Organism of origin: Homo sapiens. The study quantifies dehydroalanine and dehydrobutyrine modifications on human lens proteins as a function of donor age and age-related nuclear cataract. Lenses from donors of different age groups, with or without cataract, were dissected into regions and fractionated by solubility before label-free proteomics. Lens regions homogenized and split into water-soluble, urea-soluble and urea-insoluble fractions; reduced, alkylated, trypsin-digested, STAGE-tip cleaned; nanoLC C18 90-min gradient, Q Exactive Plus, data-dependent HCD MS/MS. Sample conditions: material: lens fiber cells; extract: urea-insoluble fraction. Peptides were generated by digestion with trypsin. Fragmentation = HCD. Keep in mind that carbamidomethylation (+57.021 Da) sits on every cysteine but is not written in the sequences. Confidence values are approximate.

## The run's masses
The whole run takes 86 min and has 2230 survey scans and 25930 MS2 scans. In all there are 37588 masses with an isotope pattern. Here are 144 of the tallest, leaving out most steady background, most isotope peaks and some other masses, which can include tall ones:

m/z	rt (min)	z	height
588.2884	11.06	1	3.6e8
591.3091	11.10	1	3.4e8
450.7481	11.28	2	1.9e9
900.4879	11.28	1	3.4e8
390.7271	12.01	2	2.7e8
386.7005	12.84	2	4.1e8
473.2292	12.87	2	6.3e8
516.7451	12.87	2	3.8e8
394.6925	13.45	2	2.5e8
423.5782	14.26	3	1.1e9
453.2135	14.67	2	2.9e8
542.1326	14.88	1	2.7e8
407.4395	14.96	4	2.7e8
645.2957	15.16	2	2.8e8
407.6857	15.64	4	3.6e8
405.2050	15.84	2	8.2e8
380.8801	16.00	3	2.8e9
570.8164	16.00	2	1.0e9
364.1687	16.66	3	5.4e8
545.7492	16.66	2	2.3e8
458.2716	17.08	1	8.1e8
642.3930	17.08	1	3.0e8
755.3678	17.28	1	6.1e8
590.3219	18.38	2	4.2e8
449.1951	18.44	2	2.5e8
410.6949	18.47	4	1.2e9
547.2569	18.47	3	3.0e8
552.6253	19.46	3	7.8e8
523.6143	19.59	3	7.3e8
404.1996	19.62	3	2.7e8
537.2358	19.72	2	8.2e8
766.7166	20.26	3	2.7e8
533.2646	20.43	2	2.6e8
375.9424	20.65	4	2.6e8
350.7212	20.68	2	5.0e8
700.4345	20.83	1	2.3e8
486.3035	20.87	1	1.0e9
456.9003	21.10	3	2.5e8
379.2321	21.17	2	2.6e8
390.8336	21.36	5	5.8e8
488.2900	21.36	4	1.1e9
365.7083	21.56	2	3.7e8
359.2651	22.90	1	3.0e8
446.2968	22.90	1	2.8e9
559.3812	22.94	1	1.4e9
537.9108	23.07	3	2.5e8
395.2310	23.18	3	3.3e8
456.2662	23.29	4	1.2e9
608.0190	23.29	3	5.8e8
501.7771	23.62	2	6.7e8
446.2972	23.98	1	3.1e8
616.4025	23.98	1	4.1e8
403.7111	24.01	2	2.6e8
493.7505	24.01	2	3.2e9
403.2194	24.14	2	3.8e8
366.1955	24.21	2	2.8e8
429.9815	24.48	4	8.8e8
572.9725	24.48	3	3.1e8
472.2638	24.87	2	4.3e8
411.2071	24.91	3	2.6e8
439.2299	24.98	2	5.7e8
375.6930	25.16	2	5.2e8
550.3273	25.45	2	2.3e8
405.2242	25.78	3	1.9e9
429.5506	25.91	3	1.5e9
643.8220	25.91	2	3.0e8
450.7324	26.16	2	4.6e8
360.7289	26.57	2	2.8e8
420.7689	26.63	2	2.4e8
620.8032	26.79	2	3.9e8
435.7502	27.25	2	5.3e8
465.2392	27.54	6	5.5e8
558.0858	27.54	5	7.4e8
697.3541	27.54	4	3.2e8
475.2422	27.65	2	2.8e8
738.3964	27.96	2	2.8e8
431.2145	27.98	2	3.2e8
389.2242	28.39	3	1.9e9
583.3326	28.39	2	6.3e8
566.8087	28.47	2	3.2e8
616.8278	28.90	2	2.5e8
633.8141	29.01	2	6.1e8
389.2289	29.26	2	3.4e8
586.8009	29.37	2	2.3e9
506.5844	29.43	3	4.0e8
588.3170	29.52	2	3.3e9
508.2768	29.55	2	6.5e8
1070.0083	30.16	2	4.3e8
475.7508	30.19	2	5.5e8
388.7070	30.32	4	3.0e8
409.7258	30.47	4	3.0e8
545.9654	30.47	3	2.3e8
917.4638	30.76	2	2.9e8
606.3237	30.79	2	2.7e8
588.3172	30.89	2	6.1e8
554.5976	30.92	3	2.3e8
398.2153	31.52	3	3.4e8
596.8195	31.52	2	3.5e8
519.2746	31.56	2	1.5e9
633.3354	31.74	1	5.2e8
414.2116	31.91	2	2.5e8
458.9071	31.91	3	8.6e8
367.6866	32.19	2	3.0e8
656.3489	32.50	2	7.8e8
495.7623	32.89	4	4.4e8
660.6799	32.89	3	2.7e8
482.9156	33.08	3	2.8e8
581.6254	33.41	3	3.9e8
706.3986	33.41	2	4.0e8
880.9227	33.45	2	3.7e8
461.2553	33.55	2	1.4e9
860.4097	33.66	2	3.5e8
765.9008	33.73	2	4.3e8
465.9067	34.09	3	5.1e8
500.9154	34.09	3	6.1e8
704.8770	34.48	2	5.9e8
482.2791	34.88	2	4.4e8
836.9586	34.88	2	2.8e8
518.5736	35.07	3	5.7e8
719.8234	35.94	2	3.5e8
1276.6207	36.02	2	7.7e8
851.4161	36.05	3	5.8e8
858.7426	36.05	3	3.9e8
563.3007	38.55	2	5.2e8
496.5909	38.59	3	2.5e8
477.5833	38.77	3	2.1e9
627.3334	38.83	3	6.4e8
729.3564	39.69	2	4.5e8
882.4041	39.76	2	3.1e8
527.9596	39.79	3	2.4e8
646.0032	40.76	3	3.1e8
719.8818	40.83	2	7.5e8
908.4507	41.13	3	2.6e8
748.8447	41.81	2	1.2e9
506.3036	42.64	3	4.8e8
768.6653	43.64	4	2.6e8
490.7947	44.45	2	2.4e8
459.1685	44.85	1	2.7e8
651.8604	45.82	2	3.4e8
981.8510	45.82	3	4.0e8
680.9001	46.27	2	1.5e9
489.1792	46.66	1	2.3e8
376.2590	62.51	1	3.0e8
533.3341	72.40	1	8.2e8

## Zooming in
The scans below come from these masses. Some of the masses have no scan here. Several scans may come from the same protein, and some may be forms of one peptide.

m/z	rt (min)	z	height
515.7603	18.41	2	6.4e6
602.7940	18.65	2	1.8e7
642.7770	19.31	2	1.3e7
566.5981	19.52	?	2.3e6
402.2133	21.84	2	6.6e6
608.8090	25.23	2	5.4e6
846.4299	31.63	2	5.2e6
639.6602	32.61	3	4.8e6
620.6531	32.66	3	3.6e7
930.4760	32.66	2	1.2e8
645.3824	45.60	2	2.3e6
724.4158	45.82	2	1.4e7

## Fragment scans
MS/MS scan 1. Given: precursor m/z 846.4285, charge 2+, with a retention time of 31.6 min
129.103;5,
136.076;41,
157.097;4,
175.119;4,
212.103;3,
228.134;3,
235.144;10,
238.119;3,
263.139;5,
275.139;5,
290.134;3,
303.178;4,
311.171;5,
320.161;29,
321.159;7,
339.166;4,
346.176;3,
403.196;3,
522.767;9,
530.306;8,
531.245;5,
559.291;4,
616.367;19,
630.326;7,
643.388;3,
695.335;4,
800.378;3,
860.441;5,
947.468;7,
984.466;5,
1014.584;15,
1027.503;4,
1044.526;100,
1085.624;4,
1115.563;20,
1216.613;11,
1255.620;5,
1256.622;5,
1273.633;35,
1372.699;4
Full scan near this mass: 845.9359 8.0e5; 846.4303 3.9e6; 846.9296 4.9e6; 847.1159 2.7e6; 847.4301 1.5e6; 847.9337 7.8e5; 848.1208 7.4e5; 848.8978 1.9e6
Assignments: 129.103 [a2]; 136.076 [imm. Y]; 157.097 [b2]; 175.119 [y1]; 228.134 [int(IGG)]; 235.144 [int(VY-CO)]; 263.139 [int(VY)]; 303.178 [y3]; 320.161 [b3]; 522.767 [y11(2+)]; 530.306 [y6]; 559.291 [b6-H2O]; 630.326 [b7-H2O]; 643.388 [y7]; 860.441 [y9]; 947.468 [y10]; 1027.503 [y11-NH3]; 1044.526 [y11]; 1115.563 [y12]; 1216.613 [y13]; 1255.620 [y14-H2O]; 1256.622 [y14-H2O+i]; 1273.633 [y14]; 1372.699 [y15]
Leading candidate: GVYVGTAPSGCIGGLGAR, 99%
Source protein: Phakinin (BFSP2, Q13515)

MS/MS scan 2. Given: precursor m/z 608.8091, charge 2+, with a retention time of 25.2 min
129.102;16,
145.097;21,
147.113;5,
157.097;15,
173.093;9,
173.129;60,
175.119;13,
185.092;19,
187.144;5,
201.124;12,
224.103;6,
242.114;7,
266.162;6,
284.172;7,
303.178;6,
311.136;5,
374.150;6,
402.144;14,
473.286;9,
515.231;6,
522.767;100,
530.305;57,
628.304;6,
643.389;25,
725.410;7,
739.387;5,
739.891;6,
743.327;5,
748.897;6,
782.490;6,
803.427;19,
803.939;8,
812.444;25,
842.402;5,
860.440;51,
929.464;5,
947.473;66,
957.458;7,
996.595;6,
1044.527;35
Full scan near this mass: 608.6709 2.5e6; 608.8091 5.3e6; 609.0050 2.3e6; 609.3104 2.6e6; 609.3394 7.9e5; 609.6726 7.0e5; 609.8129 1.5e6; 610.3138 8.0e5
Compared with scan 1, this peptide measures about 475.24 Da lighter. Recurring here: scan 1's y1, y3, y6, y7, y9, y10, y11 and y11(2+).
Assignments: 145.097 [a2]; 157.097 [int(PS-CO)]; 173.093 [b2]; 175.119 [y1]; 185.092 [int(PS)]; 224.103 [int(PSG-H2O)]; 242.114 [int(PSG)]; 303.178 [y3]; 402.144 [int(PSGC)]; 473.286 [y5]; 515.231 [int(PSGCI)]; 522.767 [y11(2+)]; 530.305 [y6]; 643.389 [y7]; 803.427 [y8]; 860.440 [y9]; 929.464 [y10-H2O]; 947.473 [y10]; 1044.527 [y11]
Leading candidate: TAPSGCIGGLGAR, 99%
Source protein: Phakinin (BFSP2, Q13515)

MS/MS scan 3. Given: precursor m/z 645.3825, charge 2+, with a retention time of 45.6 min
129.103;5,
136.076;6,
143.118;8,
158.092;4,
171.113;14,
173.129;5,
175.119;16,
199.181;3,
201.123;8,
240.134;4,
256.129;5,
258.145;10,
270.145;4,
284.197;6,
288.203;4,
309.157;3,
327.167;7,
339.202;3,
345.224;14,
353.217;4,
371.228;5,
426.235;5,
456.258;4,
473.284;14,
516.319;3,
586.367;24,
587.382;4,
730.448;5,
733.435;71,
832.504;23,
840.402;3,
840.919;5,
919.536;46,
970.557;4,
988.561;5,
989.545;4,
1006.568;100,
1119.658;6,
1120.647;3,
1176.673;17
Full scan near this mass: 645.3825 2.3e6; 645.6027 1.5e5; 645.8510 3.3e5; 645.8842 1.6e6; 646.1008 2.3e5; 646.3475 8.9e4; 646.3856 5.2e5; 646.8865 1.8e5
Assignments: 143.118 [a2]; 158.092 [y1-NH3]; 171.113 [b2]; 173.129 [int(IS-CO)]; 175.119 [y1]; 201.123 [int(IS)]; 240.134 [int(GIS-H2O)]; 258.145 [int(GIS)]; 284.197 [b3]; 288.203 [y2]; 345.224 [y3]; 353.217 [b4-H2O]; 371.228 [b4]; 456.258 [y4-NH3]; 473.284 [y4]; 586.367 [y5]; 733.435 [y6]; 832.504 [y7]; 919.536 [y8]; 988.561 [y9-H2O]; 989.545 [y9-NH3]; 1006.568 [y9]; 1119.658 [y10]; 1176.673 [y11]
Leading candidate: LGISSVFLQGLR, 99%
Source protein: Phakinin (BFSP2, Q13515)

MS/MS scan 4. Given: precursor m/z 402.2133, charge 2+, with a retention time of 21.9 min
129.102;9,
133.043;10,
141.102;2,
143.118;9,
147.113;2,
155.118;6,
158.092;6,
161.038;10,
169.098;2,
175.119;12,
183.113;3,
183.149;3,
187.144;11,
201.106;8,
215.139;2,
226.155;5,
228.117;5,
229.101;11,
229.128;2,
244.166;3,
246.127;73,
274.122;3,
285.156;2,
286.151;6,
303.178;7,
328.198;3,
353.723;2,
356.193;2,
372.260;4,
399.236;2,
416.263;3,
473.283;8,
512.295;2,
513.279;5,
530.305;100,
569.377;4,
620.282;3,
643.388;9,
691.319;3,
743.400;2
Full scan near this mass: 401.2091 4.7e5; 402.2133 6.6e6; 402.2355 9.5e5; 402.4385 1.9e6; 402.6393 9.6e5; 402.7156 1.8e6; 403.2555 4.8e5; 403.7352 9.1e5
Compared with scan 2, the neutral mass is about 413.19 Da lighter. Recurring here: that scan's y1, y3, y5, y6 and y7.
Assignments: 133.043 [a1]; 158.092 [y1-NH3]; 175.119 [y1]; 229.128 [y2-NH3]; 246.127 [a2]; 274.122 [b2]; 285.156 [int(GGLG)]; 286.151 [y3-NH3]; 303.178 [y3]; 399.236 [y4-NH3]; 416.263 [y4]; 473.283 [y5]; 513.279 [y6-NH3]; 530.305 [y6]; 643.388 [y7]
Leading candidate: CIGGLGAR, 99%
Source protein: Phakinin (BFSP2, Q13515)

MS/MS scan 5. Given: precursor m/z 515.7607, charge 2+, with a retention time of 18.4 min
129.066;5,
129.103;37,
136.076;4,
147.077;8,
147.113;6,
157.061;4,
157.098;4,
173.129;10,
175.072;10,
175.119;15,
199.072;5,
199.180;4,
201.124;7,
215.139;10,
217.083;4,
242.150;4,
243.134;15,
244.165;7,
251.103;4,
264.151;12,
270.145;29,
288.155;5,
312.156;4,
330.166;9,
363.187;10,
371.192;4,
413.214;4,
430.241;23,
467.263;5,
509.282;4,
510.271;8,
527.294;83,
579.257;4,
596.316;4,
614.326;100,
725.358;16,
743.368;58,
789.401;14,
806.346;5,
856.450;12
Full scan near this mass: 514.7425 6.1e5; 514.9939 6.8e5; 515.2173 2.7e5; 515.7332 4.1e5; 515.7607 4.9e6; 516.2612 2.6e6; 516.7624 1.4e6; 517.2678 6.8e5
Assignments: 147.077 [a2]; 157.061 [b2-H2O]; 173.129 [int(SL-CO)]; 175.072 [b2]; 175.119 [y1]; 199.072 [int(ES-H2O)]; 201.124 [int(SL)]; 215.139 [int(LE-CO)]; 217.083 [int(ES)]; 243.134 [int(LE)]; 264.151 [y5(2+)]; 270.145 [b3-H2O]; 288.155 [b3]; 312.156 [int(SLE-H2O)]; 330.166 [int(SLE)]; 413.214 [y4-NH3]; 430.241 [y4]; 509.282 [y5-H2O]; 510.271 [y5-NH3]; 527.294 [y5]; 596.316 [y6-H2O]; 614.326 [y6]; 725.358 [y7-H2O]; 743.368 [y7]; 856.450 [y8]
Leading candidate: SSLESPPASR, 99%
Source protein: Phakinin (BFSP2, Q13515)

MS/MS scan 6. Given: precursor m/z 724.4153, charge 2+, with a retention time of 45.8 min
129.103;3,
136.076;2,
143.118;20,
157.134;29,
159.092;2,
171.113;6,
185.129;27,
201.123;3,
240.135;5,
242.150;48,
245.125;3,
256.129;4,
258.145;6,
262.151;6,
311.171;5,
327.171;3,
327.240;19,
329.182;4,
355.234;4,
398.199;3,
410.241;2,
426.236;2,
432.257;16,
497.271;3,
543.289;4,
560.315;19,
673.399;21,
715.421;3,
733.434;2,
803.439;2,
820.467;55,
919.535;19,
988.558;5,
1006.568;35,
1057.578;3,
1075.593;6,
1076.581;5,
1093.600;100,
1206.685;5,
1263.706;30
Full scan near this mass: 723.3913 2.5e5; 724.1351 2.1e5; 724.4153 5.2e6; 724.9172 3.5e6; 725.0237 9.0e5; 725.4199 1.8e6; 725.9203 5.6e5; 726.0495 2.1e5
Assignments: 143.118 [int(LG-CO)]; 157.134 [a2]; 171.113 [int(LG)]; 185.129 [b2]; 201.123 [int(IS)]; 240.135 [int(GIS-H2O)]; 242.150 [b3]; 245.125 [y2-NH3]; 258.145 [int(GIS)]; 262.151 [y2]; 327.240 [a4]; 355.234 [b4]; 432.257 [y4]; 543.289 [y5-NH3]; 560.315 [y5]; 673.399 [y6]; 803.439 [y7-NH3]; 820.467 [y7]; 919.535 [y8]; 988.558 [y9-H2O]; 1006.568 [y9]; 1075.593 [y10-H2O]; 1076.581 [y10-NH3]; 1093.600 [y10]; 1206.685 [y11]; 1263.706 [y12]
Leading candidate: ALGISSVFLQGLRS, 99%
Source protein: Phakinin (BFSP2, Q13515)

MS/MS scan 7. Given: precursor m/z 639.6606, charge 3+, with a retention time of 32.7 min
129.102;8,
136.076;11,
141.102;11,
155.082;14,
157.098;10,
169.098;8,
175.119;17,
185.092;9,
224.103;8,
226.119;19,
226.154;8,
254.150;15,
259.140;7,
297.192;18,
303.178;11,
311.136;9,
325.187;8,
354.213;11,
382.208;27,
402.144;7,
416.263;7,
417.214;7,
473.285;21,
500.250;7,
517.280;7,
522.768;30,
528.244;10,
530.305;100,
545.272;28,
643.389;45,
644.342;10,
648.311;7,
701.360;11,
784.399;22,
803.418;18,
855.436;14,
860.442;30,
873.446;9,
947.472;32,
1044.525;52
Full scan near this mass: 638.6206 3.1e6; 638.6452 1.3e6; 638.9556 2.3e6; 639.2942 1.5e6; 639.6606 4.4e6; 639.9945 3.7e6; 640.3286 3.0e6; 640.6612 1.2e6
Assignments: none
Leading candidate: no peptide assigned

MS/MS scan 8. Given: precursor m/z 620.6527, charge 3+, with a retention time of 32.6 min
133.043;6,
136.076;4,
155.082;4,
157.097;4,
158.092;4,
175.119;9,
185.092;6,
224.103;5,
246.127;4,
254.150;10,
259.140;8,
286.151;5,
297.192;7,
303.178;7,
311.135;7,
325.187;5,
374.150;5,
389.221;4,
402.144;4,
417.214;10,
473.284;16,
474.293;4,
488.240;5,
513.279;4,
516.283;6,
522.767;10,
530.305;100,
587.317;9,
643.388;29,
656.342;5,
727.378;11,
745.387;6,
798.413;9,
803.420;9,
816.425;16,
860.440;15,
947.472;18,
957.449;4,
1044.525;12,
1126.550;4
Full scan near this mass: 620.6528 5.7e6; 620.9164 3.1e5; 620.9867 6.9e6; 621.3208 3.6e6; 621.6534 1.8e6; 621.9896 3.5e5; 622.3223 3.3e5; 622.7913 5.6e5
Against scan 1, this peptide measures about 168.09 Da heavier. The peaks in common include scan 1's y1, y3, y6, y7, y9, y10, y11 and y11(2+). Moved by the same mass: that scan's b2 to 325.187 (b4 here).
Assignments: 133.043 [imm. C(cam)]; 136.076 [imm. Y]; 155.082 [int(PG)]; 157.097 [int(GV)]; 158.092 [y1-NH3]; 175.119 [y1]; 185.092 [int(PS)]; 254.150 [int(PGV)]; 286.151 [y3-NH3]; 297.192 [a4]; 303.178 [y3]; 325.187 [b4]; 402.144 [int(PSGC)]; 417.214 [int(PGVY)]; 473.284 [y5]; 513.279 [y6-NH3]; 516.283 [int(PGVYV)]; 522.767 [y11(2+)]; 530.305 [y6]; 587.317 [b6]; 643.388 [y7]; 727.378 [b8-H2O]; 745.387 [b8]; 798.413 [b9-H2O]; 803.420 [y8]; 816.425 [b9]; 860.440 [y9]; 947.472 [y10]; 1044.525 [y11]
Leading candidate: APGVYVGTAPSGCIGGLGAR, 99%
Source protein: Phakinin (BFSP2, Q13515)

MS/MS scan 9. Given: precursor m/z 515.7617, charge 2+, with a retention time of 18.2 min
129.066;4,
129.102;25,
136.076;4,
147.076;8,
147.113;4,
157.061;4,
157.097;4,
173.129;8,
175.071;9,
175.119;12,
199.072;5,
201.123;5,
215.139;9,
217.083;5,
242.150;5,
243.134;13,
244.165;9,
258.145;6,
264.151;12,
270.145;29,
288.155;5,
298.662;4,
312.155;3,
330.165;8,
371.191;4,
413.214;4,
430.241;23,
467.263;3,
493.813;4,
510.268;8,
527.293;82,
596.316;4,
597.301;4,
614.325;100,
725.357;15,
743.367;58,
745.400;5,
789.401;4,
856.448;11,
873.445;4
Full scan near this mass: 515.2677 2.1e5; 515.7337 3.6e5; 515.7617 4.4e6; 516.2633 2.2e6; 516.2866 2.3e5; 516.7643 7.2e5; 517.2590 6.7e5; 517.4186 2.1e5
The same precursor as scan 5 and at about the same time. Shared peaks include scan 5's b3, y1, y4, y5, y5(2+), y6, y7 and y8.
Assignments: 147.076 [a2]; 157.061 [b2-H2O]; 173.129 [int(SL-CO)]; 175.071 [b2]; 175.119 [y1]; 199.072 [int(ES-H2O)]; 201.123 [int(SL)]; 215.139 [int(LE-CO)]; 217.083 [int(ES)]; 243.134 [int(LE)]; 264.151 [y5(2+)]; 270.145 [b3-H2O]; 288.155 [b3]; 298.662 [y6-H2O(2+)]; 312.155 [int(SLE-H2O)]; 330.165 [int(SLE)]; 413.214 [y4-NH3]; 430.241 [y4]; 510.268 [y5-NH3]; 527.293 [y5]; 596.316 [y6-H2O]; 597.301 [y6-NH3]; 614.325 [y6]; 725.357 [y7-H2O]; 743.367 [y7]; 856.448 [y8]
Leading candidate: SSLESPPASR, 99%
Source protein: Phakinin (BFSP2, Q13515)

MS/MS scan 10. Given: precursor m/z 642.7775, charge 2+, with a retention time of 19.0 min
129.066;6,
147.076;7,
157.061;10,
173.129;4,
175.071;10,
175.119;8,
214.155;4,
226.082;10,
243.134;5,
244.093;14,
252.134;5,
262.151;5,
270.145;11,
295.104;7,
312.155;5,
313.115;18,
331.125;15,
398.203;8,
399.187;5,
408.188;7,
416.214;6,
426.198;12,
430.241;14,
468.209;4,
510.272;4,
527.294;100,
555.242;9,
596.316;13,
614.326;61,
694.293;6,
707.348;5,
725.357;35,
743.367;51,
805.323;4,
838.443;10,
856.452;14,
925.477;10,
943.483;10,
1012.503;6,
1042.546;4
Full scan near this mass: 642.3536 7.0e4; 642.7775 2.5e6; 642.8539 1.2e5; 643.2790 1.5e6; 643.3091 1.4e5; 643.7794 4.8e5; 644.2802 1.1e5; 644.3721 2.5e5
Compared with scan 9, this peptide measures about 254.03 Da heavier. Recurring here: that scan's b2, y1, y4, y5, y6, y7 and y8.
Assignments: 147.076 [a2]; 157.061 [b2-H2O]; 175.071 [b2]; 175.119 [y1]; 243.134 [int(LE)]; 244.093 [b3-H3PO4]; 262.151 [y2]; 331.125 [b4-H3PO4]; 430.241 [y4]; 510.272 [y5-NH3]; 527.294 [y5]; 596.316 [y6-H2O]; 614.326 [y6]; 725.357 [y7-H2O]; 743.367 [y7]; 838.443 [y8-H2O]; 856.452 [y8]; 925.477 [y9-H2O]; 943.483 [y9]; 1012.503 [y10-H3PO4]
Leading candidate: SSS[Phospho]SLESPPASR, 75%; alternatively SSSS[Phospho]LESPPASR, 10%; alternatively SS[Phospho]SSLESPPASR, 10%
Localization is not certain.
Source protein: Phakinin (BFSP2, Q13515)

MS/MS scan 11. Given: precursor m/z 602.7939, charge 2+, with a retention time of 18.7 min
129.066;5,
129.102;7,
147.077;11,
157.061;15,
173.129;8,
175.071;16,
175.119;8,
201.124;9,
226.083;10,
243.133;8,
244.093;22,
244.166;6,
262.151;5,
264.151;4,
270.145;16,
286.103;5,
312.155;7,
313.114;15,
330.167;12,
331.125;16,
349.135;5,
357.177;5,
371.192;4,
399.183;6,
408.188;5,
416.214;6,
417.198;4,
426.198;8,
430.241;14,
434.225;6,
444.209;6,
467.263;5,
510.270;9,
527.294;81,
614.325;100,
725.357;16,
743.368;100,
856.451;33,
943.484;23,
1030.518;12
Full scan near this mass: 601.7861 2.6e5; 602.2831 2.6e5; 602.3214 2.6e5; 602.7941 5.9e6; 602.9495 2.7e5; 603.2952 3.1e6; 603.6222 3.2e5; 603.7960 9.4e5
Compared with scan 9, this peptide measures about 174.06 Da heavier. Recurring here: scan 9's b2, y1, y4, y5, y6, y7 and y8.
Assignments: 147.077 [a2]; 157.061 [b2-H2O]; 173.129 [int(SL-CO)]; 175.071 [b2]; 175.119 [y1]; 201.124 [int(SL)]; 243.133 [int(LE)]; 244.093 [b3-H2O]; 262.151 [y2]; 312.155 [int(SLE-H2O)]; 330.167 [int(SLE)]; 331.125 [b4-H2O]; 349.135 [b4]; 417.198 [int(SSLE)]; 430.241 [y4]; 444.209 [b5-H2O]; 510.270 [y5-NH3]; 527.294 [y5]; 614.325 [y6]; 725.357 [y7-H2O]; 743.368 [y7]; 856.451 [y8]; 943.484 [y9]; 1030.518 [y10]
Leading candidate: SSSSLESPPASR, 99%
Source protein: Phakinin (BFSP2, Q13515)

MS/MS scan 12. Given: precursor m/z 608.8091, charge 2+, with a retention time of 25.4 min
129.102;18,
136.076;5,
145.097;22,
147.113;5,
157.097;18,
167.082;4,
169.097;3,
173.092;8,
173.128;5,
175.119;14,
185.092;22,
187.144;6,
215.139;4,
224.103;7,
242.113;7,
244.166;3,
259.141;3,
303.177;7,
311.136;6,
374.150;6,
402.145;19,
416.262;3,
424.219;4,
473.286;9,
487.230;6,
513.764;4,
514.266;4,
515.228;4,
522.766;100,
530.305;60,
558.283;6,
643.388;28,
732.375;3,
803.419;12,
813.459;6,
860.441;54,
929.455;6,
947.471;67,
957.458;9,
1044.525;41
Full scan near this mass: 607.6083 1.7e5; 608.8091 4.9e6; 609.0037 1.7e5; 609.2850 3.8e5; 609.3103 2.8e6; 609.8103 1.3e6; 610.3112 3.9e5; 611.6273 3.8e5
The same precursor as scan 2 and at about the same time. Recurring here: that scan's y5, y6, y7, y8, y9, y10, y11 and y11(2+).
Assignments: 145.097 [a2]; 157.097 [int(PS-CO)]; 167.082 [int(PS-H2O)]; 169.097 [int(AP)]; 173.092 [b2]; 175.119 [y1]; 185.092 [int(PS)]; 224.103 [int(PSG-H2O)]; 242.113 [int(PSG)]; 303.177 [y3]; 402.145 [int(PSGC)]; 416.262 [y4]; 473.286 [y5]; 513.764 [y11-H2O(2+)]; 514.266 [y11-H2O(2+)+i]; 515.228 [int(PSGCI)]; 522.766 [y11(2+)]; 530.305 [y6]; 558.283 [y12(2+)]; 643.388 [y7]; 803.419 [y8]; 860.441 [y9]; 929.455 [y10-H2O]; 947.471 [y10]; 1044.525 [y11]
Leading candidate: TAPSGCIGGLGAR, 99%
Source protein: Phakinin (BFSP2, Q13515)

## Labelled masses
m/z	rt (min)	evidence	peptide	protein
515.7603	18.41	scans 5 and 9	SSLESPPASR	BFSP2
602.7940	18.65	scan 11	SSSSLESPPASR	BFSP2
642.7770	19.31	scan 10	SSS[Phospho]SLESPPASR (site uncertain)	BFSP2
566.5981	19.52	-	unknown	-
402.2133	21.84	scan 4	CIGGLGAR	BFSP2
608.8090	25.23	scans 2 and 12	TAPSGCIGGLGAR	BFSP2
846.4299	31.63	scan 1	GVYVGTAPSGCIGGLGAR	BFSP2
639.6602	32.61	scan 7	unknown	-
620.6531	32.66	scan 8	APGVYVGTAPSGCIGGLGAR	BFSP2
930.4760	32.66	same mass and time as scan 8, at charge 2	APGVYVGTAPSGCIGGLGAR	BFSP2
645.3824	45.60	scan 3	LGISSVFLQGLR	BFSP2
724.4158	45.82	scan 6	ALGISSVFLQGLRS	BFSP2

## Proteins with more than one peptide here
- Scans 1, 2, 3, 4, 5, 6, 8, 9, 10, 11 and 12: 8 peptides of Phakinin (BFSP2, Q13515). These scans cover residues 32-43, 53-72 and 77-90 of its 415 residues.